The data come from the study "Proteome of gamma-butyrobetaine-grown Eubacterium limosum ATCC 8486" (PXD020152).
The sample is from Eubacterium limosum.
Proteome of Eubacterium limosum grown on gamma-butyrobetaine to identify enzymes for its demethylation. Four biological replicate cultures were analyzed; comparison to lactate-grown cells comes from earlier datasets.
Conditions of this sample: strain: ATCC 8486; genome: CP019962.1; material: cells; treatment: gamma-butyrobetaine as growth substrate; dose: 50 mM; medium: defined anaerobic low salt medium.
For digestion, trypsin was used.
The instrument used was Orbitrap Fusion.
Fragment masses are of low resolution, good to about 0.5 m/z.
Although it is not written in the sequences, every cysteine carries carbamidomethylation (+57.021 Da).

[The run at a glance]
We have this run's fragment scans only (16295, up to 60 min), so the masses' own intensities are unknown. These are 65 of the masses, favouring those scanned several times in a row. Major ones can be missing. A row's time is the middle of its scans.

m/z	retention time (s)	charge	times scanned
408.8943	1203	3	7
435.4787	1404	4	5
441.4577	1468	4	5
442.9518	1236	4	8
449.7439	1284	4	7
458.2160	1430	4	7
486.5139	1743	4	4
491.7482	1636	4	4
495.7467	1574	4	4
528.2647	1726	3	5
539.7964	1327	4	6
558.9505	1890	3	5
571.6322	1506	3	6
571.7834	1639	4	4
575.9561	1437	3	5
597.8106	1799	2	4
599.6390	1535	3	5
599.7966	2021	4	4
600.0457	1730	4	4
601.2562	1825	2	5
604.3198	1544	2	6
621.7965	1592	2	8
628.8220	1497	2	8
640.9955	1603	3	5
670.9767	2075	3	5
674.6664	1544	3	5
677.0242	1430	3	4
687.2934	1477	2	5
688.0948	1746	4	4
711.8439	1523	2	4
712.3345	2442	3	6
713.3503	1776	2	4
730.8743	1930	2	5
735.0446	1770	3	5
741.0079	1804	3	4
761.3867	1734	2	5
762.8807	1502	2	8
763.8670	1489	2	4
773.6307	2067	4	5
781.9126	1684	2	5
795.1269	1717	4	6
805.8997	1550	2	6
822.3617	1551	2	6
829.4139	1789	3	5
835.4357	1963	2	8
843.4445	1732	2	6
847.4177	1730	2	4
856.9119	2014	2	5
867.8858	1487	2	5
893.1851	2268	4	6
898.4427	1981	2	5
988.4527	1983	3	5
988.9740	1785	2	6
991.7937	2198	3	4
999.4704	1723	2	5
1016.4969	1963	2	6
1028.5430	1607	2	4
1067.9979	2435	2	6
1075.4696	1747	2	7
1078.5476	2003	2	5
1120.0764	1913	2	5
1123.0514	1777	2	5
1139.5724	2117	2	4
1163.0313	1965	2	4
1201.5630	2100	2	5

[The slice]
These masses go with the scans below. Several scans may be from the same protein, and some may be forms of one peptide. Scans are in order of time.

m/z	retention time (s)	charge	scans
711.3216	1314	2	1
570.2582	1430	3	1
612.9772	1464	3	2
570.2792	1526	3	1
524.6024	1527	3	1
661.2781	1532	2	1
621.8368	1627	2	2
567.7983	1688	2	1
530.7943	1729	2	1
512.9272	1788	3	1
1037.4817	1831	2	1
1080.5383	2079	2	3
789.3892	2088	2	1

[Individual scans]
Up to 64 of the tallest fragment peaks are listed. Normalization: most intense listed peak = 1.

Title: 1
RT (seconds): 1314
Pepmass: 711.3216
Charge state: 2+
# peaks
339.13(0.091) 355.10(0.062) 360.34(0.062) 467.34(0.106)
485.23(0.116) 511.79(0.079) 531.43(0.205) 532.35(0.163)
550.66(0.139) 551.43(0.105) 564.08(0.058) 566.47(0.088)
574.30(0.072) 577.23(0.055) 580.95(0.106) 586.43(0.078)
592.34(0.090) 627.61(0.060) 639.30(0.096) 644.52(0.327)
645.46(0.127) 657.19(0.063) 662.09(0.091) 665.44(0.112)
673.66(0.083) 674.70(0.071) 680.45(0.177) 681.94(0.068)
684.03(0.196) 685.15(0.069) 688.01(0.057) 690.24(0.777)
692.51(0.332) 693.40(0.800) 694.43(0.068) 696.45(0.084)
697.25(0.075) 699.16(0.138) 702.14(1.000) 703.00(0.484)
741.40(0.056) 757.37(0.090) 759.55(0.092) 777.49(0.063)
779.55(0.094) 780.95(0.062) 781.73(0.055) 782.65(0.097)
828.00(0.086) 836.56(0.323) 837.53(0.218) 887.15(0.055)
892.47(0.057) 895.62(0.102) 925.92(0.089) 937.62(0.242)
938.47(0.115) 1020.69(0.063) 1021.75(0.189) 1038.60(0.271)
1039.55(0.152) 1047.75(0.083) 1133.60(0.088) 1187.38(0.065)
Plausible peptides: {"YGYTTGSCATAAAK": 0.99}
Source protein: Cobalt-precorrin-5B C(1)-methyltransferase (cbiD, A0ABT5UQF6)
Marked peaks:
  360.34 y4
  467.34 b4-18
  485.23 b4
  586.43 b5
  692.51 y7
  702.14 p-18^2+
  779.55 y8
  836.56 y9
  837.53 y9 13C
  937.62 y10
  938.47 y10 13C
  1020.69 y11-18
  1038.60 y11
  1039.55 y11 13C
  1133.60 b11

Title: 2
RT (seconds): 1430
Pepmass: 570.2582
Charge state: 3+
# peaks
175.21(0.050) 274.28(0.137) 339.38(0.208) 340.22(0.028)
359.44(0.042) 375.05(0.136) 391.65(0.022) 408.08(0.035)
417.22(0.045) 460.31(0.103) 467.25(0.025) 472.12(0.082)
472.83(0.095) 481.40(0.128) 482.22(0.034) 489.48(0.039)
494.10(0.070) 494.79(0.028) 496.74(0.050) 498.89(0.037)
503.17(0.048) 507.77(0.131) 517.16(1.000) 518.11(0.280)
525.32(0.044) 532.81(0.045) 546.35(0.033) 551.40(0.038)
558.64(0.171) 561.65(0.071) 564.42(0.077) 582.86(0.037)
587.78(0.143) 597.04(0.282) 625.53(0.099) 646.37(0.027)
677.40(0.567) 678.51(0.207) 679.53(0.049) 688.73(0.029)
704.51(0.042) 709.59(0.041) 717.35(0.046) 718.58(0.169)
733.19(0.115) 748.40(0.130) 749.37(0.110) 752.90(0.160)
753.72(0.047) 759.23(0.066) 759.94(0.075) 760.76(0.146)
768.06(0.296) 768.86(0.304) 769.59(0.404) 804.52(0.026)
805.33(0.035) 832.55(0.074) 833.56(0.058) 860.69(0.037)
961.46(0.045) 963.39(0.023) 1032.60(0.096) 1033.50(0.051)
Plausible peptides: {"TASKEEADEACGWVR": 0.99}
Source protein: Triosephosphate isomerase (tpiA, A0AAC9QR18)
Marked peaks:
  175.21 y1
  274.28 y2
  339.38 y5^2+
  359.44 b7^2+
  375.05 y6^2+
  460.31 y3
  481.40 b9^2+
  496.74 y8^2+
  507.77 b10-18^2+
  587.78 b11-18^2+ or y10-18^2+
  597.04 y10^2+ or b11^2+
  625.53 b12^2+
  646.37 b6
  677.40 y5
  678.51 y5 13C
  717.35 b7
  718.58 b13^2+
  748.40 y6
  768.06 b14^2+
  768.86 y13^2+
  804.52 y14^2+
  832.55 b8
  961.46 b9
  1032.60 b10
  1033.50 b10 13C

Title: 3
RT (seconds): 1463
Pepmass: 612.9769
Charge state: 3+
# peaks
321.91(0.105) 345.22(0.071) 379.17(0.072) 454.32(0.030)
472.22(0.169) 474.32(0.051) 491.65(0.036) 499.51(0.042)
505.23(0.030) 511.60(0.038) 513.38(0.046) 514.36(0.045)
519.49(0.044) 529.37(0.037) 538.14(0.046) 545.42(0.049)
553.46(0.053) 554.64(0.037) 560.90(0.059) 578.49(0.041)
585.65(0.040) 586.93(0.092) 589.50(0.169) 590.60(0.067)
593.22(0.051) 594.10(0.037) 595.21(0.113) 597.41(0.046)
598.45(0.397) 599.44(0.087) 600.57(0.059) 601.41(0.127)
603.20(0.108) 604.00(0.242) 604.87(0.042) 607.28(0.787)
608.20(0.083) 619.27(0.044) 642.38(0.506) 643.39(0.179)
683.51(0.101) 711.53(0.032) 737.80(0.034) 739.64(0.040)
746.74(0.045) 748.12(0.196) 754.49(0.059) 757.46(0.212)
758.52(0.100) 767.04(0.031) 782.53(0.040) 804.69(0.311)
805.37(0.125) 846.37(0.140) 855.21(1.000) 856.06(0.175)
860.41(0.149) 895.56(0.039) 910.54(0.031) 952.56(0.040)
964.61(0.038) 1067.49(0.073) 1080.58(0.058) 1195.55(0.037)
Plausible peptides: {"KTIEEMYGKDPAEAVR": 0.99}
Source protein: Triosephosphate isomerase (tpiA, A0AAC9QR18)
Marked peaks:
  321.91 y6^2+
  345.22 y3
  454.32 b4-18
  472.22 b4 or y9^2+
  474.32 y4
  545.42 y5
  553.46 y10^2+
  589.50 b10-18^2+
  598.45 b10^2+
  601.41 b5
  607.28 p-18^3+
  642.38 y6
  643.39 y6 13C
  683.51 y12^2+
  748.12 y13^2+
  757.46 y7
  758.52 y7 13C
  782.53 b14^2+
  804.69 y14^2+
  855.21 y15^2+
  895.56 b7
  952.56 b8
  1080.58 b9
  1195.55 b10

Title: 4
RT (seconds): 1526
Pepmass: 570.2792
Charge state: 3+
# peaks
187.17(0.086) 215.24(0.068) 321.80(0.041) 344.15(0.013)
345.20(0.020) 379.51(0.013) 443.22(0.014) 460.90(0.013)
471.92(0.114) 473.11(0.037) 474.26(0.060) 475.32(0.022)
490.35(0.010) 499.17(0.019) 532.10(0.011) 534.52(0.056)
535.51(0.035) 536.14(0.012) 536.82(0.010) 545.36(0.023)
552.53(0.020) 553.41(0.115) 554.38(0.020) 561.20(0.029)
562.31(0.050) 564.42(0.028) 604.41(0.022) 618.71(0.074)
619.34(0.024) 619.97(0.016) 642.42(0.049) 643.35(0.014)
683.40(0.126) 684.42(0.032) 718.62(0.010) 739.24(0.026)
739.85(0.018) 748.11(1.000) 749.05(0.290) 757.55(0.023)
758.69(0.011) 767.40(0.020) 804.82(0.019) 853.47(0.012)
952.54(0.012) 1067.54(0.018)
Compared with scan 3, the neutral mass is about 128.09 Da lighter. Shared peaks include scan 3's y3, y4, y5, y6, y6^2+, y7, y10^2+ and y13^2+. Shifted by that mass, divided by the ion's charge: scan 3's b9 to 952.54 (b8 here), b10 to 1067.54 (b9 here), b10^2+ to 534.52 (b9^2+ here).
Plausible peptides: {"TIEEMYGKDPAEAVR": 0.99}
Source protein: Triosephosphate isomerase (tpiA, A0AAC9QR18)
Marked peaks:
  187.17 a2
  215.24 b2
  321.80 y6^2+
  345.20 y3
  471.92 y9^2+
  474.26 y4
  475.32 y4 13C
  534.52 b9^2+
  545.36 y5
  553.41 y10^2+
  564.42 p-18^3+
  604.41 b5
  642.42 y6
  643.35 y6 13C
  748.11 y13^2+
  757.55 y7
  758.69 y7 13C
  952.54 b8
  1067.54 b9

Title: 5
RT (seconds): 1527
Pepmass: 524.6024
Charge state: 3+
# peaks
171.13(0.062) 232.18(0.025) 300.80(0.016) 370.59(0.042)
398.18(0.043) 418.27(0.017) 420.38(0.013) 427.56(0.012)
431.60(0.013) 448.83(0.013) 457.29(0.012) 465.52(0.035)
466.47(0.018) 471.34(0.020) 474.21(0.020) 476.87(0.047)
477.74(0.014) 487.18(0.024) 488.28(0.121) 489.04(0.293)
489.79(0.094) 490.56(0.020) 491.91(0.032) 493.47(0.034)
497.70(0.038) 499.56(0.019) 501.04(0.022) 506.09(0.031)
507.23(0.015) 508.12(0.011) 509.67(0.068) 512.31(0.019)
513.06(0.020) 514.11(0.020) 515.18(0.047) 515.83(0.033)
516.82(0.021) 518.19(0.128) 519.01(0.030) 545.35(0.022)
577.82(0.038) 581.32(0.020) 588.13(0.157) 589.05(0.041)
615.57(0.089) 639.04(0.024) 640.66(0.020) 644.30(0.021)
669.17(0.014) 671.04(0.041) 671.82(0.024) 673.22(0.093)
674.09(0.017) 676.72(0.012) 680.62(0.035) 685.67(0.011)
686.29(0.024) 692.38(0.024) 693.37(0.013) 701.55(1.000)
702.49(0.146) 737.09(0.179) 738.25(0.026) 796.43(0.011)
Plausible peptides: {"VAGGLFNTHSAVADGR": 0.99}
Source protein: Cobalt-precorrin-5B C(1)-methyltransferase (cbiD, A0ABT5UQF6)
Marked peaks:
  171.13 b2
  232.18 y2
  398.18 b5
  545.35 b6
  577.82 b12^2+
  588.13 y6 or y11^2+
  644.30 y12^2+
  673.22 y13^2+
  701.55 y14^2+
  737.09 y15^2+

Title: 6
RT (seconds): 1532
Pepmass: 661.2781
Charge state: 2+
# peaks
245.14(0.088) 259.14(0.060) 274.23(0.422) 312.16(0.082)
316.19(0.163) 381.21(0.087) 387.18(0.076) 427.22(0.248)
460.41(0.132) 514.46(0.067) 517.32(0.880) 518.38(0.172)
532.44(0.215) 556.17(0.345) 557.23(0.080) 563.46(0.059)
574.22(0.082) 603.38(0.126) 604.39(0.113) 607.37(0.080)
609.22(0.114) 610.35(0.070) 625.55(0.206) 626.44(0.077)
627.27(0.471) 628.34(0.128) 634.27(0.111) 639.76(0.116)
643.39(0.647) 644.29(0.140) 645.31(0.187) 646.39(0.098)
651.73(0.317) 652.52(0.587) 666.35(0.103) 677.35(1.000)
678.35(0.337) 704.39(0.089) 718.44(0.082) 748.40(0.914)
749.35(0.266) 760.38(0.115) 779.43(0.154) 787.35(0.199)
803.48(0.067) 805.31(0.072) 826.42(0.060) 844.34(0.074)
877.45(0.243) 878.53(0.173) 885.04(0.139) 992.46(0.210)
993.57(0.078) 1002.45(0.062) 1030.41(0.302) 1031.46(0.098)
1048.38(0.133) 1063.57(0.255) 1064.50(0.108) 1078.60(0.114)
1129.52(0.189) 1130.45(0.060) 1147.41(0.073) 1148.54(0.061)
Against scan 2, the neutral mass is about 387.21 Da lighter. Recurring here: that scan's y2, y3, y5 and y6. Moved by the same mass: scan 2's b6 to 259.14 (b2 here), b9 to 574.22 (b5 here), b10 to 645.31 (b6 here).
Plausible peptides: {"EEADEACGWVR": 0.99}
Source protein: Triosephosphate isomerase (tpiA, A0AAC9QR18)
Marked peaks:
  259.14 b2
  274.23 y2
  312.16 b3-18
  427.22 b4-18
  460.41 y3
  517.32 y4
  518.38 y4 13C
  532.44 y9^2+
  556.17 b5-18
  557.23 b5-18 13C
  574.22 b5
  627.27 b6-18
  628.34 b6-18 13C
  645.31 b6
  646.39 b6 13C
  652.52 p-18^2+
  677.35 y5
  678.35 y5 13C
  748.40 y6
  749.35 y6 13C
  787.35 b7-18
  805.31 b7
  844.34 b8-18
  877.45 y7
  878.53 y7 13C
  992.46 y8
  993.57 y8 13C
  1030.41 b9-18
  1031.46 b9-18 13C
  1048.38 b9
  1063.57 y9
  1064.50 y9 13C
  1129.52 b10-18
  1147.41 b10
  1148.54 b10 13C

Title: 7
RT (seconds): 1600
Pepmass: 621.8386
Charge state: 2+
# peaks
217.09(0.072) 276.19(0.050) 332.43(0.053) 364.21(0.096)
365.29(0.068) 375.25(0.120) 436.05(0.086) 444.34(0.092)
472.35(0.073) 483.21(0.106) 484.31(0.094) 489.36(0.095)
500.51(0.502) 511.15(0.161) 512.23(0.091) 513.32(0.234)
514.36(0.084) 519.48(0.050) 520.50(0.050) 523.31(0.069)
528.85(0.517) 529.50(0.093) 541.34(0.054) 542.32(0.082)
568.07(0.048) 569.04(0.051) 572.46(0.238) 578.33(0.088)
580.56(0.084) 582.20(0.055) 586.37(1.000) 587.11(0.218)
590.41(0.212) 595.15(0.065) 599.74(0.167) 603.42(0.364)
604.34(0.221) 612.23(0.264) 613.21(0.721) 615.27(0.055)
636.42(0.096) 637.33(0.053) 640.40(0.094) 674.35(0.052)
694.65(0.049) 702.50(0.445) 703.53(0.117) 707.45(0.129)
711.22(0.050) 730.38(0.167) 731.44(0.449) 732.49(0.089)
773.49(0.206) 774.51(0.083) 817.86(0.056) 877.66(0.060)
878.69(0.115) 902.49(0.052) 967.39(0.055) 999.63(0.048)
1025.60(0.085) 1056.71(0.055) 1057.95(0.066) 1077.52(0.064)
Plausible peptides: {"VSGPEAVDIVTR": 0.99}
Source protein: tRNA modification GTPase MnmE (mnmE, A0AAC9QRX1)
Marked peaks:
  276.19 y2
  375.25 y3
  500.51 y9^2+
  513.32 a6
  523.31 b6-18
  528.85 y10^2+
  541.34 b6
  572.46 y11^2+
  586.37 y5-17
  603.42 y5
  613.21 p-18^2+
  640.40 b7
  702.50 y6
  703.53 y6 13C
  773.49 y7
  774.51 y7 13C
  902.49 y8
  967.39 b10
  999.63 y9
  1056.71 y10

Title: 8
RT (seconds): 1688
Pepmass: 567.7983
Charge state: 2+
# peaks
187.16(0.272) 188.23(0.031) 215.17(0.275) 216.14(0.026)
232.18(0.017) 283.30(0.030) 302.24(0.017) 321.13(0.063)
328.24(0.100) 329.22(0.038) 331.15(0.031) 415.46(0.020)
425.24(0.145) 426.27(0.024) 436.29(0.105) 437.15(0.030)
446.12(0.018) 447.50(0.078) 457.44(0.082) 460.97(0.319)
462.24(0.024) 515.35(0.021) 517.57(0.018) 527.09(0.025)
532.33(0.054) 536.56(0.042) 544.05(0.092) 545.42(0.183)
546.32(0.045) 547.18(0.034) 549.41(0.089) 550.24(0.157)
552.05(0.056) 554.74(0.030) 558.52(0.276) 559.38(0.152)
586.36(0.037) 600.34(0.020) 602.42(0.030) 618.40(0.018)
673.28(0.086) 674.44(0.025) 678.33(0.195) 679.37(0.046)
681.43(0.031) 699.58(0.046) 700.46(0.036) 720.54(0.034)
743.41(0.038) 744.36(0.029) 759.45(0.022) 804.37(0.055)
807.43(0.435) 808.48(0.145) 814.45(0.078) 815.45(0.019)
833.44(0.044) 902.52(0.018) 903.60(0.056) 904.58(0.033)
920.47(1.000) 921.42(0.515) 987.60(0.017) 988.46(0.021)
Plausible peptides: {"TLIEELDSSK": 0.99}
Source protein: tRNA modification GTPase MnmE (mnmE, A0AAC9QRX1)
Marked peaks:
  187.16 a2
  215.17 b2
  321.13 y3
  328.24 b3
  436.29 y4
  437.15 y4 13C
  457.44 b4
  460.97 y8^2+
  532.33 y5-17
  549.41 y5
  586.36 b5
  678.33 y6
  679.37 y6 13C
  681.43 b6-18
  807.43 y7
  808.48 y7 13C
  814.45 b7
  815.45 b7 13C
  902.52 y8-18
  920.47 y8
  921.42 y8 13C
  988.46 b9

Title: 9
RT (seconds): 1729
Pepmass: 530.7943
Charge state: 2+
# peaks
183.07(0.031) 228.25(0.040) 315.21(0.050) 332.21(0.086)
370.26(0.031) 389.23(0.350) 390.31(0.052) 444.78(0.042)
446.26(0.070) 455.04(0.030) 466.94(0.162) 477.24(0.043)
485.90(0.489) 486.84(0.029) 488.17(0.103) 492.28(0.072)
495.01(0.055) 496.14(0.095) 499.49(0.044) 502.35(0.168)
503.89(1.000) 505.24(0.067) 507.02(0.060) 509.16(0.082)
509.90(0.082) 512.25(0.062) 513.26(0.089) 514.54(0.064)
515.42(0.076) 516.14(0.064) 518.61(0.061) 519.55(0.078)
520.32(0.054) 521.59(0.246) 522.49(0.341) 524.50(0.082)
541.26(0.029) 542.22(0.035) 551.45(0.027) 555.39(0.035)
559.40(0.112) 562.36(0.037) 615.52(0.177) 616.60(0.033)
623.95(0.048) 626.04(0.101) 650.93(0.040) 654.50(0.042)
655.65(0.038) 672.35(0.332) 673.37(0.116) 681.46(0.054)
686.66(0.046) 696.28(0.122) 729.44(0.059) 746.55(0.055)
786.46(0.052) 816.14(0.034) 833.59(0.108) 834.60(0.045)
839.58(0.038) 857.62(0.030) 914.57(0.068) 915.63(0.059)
Plausible peptides: {"GAVSMLLGGQK": 0.99}
Source protein: Cobalt-precorrin-5B C(1)-methyltransferase (cbiD, A0ABT5UQF6)
Marked peaks:
  228.25 b3
  332.21 y3
  389.23 y4
  390.31 y4 13C
  446.26 b5
  466.94 y9^2+
  502.35 y5
  521.59 p-18^2+
  541.26 b6-18
  559.40 b6
  615.52 y6
  616.60 y6 13C
  654.50 b7-18
  672.35 b7
  673.37 b7 13C
  746.55 y7
  786.46 b9
  833.59 y8
  834.60 y8 13C

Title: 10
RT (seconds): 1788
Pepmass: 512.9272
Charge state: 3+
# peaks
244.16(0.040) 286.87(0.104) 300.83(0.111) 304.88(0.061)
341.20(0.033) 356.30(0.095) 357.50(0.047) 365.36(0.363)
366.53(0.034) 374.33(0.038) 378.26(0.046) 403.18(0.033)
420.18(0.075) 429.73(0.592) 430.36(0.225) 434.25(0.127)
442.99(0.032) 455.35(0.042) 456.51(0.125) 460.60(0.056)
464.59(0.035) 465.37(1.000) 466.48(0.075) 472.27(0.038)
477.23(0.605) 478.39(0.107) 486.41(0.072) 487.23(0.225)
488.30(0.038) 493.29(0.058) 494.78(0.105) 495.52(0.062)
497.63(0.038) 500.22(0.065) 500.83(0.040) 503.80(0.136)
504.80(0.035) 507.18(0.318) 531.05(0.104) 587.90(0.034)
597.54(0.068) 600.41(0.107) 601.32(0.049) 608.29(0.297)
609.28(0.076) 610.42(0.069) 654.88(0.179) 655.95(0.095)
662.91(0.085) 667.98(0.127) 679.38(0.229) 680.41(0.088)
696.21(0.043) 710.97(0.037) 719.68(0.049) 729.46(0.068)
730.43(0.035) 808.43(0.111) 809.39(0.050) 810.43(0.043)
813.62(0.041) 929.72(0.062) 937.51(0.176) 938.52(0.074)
Plausible peptides: {"HVHLLEEAMGCLK": 0.99}
Source protein: tRNA modification GTPase MnmE (mnmE, A0AAC9QRX1)
Marked peaks:
  286.87 b7^3+
  300.83 b5^2+
  356.30 b6-18^2+ or b3-18
  365.36 b6^2+
  374.33 b3
  420.18 y3
  429.73 b7^2+
  434.25 y11^3+
  456.51 b8-18^2+
  465.37 b8^2+
  477.23 y4
  478.39 y4 13C
  487.23 b4
  488.30 b4 13C
  507.18 p-18^3+
  531.05 b9^2+
  600.41 b5
  601.32 b5 13C
  608.29 y5
  609.28 y5 13C
  679.38 y6
  680.41 y6 13C
  729.46 b6
  730.43 b6 13C
  808.43 y7
  809.39 y7 13C
  937.51 y8
  938.52 y8 13C

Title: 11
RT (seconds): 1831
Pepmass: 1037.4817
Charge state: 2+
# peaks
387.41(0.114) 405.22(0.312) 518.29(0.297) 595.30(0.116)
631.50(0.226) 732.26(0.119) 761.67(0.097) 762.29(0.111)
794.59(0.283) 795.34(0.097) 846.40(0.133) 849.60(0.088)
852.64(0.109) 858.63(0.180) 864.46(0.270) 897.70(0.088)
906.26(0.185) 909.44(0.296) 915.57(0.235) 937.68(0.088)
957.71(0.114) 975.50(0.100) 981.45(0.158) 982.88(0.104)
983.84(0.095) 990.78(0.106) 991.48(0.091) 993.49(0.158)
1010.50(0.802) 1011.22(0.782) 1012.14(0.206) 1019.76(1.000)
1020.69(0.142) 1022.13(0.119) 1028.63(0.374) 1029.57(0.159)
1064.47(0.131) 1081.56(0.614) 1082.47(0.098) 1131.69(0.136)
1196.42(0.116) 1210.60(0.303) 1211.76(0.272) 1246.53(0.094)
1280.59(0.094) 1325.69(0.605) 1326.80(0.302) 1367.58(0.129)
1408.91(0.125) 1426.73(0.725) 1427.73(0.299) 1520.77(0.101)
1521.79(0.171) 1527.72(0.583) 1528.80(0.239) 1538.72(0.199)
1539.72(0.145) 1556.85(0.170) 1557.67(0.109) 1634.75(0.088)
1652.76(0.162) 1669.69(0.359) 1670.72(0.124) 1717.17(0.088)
Plausible peptides: {"IMNSTTTDEATDYLLEEK": 0.99}
Source protein: Cobalt-precorrin-5B C(1)-methyltransferase (cbiD, A0ABT5UQF6)
Marked peaks:
  405.22 y3
  518.29 y4
  631.50 y5
  732.26 b7-17
  794.59 y6
  846.40 b8-18
  858.63 y15^2+
  864.46 b8
  909.44 y7
  915.57 y16^2+
  975.50 b9-18
  993.49 b9 or y8-17
  1010.50 y8
  1028.63 p-18^2+
  1064.47 b10
  1081.56 y9
  1082.47 y9 13C
  1210.60 y10
  1211.76 y10 13C
  1280.59 b12
  1325.69 y11
  1326.80 y11 13C
  1426.73 y12
  1427.73 y12 13C
  1527.72 y13
  1528.80 y13 13C
  1538.72 b14-18
  1652.76 b15-17
  1669.69 b15
  1670.72 b15 13C

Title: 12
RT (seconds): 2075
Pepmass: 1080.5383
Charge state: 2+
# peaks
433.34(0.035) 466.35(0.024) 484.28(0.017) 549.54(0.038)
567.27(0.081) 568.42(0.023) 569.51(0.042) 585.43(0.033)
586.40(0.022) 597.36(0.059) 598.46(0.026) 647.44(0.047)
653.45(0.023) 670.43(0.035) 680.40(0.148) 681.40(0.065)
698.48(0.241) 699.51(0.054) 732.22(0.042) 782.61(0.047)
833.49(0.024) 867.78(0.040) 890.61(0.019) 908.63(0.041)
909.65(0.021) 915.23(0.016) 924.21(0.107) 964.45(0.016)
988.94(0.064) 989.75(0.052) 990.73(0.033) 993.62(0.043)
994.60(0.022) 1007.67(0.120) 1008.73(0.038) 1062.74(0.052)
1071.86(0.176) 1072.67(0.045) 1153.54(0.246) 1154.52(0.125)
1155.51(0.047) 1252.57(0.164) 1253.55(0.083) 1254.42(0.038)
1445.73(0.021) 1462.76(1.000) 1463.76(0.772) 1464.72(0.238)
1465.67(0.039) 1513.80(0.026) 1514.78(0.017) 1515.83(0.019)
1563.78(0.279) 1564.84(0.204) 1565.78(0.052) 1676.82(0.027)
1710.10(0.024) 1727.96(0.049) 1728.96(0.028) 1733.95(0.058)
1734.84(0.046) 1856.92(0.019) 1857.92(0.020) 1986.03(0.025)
Plausible peptides: {"ALELGLTPIVCCGETLEER": 0.99}
Source protein: Triosephosphate isomerase (tpiA, A0AAC9QR18)
Marked peaks:
  433.34 y3
  466.35 b5-18
  484.28 b5
  569.51 a6
  597.36 b6
  598.46 b6 13C
  647.44 y5
  670.43 a7
  680.40 b7-18
  698.48 b7
  699.51 b7 13C
  782.61 y13^2+
  833.49 y7
  890.61 b9-18
  908.63 b9
  909.65 b9 13C
  924.21 y16^2+
  993.62 y8
  994.60 y8 13C
  1007.67 b10
  1008.73 b10 13C
  1071.86 p-18^2+
  1153.54 y9
  1154.52 y9 13C
  1252.57 y10
  1253.55 y10 13C
  1445.73 y12-17
  1462.76 y12
  1463.76 y12 13C
  1513.80 b14
  1514.78 b14 13C
  1563.78 y13
  1564.84 y13 13C
  1676.82 y14
  1727.96 b16
  1728.96 b16 13C
  1733.95 y15
  1734.84 y15 13C
  1856.92 b17
  1857.92 b17 13C
  1986.03 b18

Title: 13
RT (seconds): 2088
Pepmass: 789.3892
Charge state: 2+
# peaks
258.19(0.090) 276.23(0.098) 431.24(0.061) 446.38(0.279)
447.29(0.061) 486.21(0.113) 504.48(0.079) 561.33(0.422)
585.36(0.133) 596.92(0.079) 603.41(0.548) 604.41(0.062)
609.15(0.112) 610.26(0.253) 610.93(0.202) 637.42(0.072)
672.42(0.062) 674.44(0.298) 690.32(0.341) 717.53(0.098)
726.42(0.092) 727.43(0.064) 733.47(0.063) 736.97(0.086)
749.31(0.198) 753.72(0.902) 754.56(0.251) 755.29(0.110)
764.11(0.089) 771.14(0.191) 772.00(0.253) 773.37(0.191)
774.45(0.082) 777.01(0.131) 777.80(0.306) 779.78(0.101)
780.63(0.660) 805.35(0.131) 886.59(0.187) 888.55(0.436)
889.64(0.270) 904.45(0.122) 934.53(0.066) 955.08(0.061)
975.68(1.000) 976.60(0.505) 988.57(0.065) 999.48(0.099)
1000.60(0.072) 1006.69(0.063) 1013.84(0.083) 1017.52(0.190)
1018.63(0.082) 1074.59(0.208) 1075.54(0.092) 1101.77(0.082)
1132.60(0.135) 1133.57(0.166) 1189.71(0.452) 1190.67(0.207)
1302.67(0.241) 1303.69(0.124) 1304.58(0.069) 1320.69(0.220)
Plausible peptides: {"GSLMDVSDVIDGIEK": 0.99}
Source protein: D-isomer specific 2-hydroxyacid dehydrogenase family protein (PTZ04_09110, A0ABT5UN98)
Marked peaks:
  258.19 b3
  276.23 y2
  446.38 y4
  447.29 y4 13C
  486.21 b5-18
  561.33 y5
  585.36 b6-18
  603.41 b6
  604.41 b6 13C
  672.42 b7-18
  674.44 y6
  690.32 b7
  717.53 y13^2+
  773.37 y7
  774.45 y7 13C
  780.63 p-18^2+
  805.35 b8
  888.55 y8
  889.64 y8 13C
  904.45 b9
  975.68 y9
  976.60 y9 13C
  999.48 b10-18
  1000.60 b10-18 13C
  1017.52 b10
  1018.63 b10 13C
  1074.59 y10
  1075.54 y10 13C
  1132.60 b11
  1189.71 y11
  1190.67 y11 13C
  1302.67 b13
  1320.69 y12

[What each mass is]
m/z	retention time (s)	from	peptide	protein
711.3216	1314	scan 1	YGYTTGSCATAAAK	cbiD
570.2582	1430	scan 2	TASKEEADEACGWVR	tpiA
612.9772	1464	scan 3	KTIEEMYGKDPAEAVR	tpiA
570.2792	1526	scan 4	TIEEMYGKDPAEAVR	tpiA
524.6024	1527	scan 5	VAGGLFNTHSAVADGR	cbiD
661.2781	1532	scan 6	EEADEACGWVR	tpiA
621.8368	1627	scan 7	VSGPEAVDIVTR	mnmE
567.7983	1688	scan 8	TLIEELDSSK	mnmE
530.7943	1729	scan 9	GAVSMLLGGQK	cbiD
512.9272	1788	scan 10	HVHLLEEAMGCLK	mnmE
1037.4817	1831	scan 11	IMNSTTTDEATDYLLEEK	cbiD
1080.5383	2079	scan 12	ALELGLTPIVCCGETLEER	tpiA
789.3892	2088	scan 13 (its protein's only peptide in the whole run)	GSLMDVSDVIDGIEK	D-isomer specific 2-hydroxyacid dehydrogenase family protein (A0ABT5UN98) (rests on one peptide)

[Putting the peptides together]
- Scans 1, 5, 9 and 11: 4 peptides of Cobalt-precorrin-5B C(1)-methyltransferase (cbiD, A0ABT5UQF6). These scans cover residues 15-39, 268-283 and 304-321 of its 375 residues.
- Scans 2, 3, 4, 6 and 12: 5 peptides of Triosephosphate isomerase (tpiA, A0AAC9QR18). These scans cover residues 116-134 and 175-205 of its 246 residues.
- Scans 7, 8 and 10: 3 peptides of tRNA modification GTPase MnmE (mnmE, A0AAC9QRX1). These scans cover residues 28-39, 326-335 and 396-408 of its 458 residues.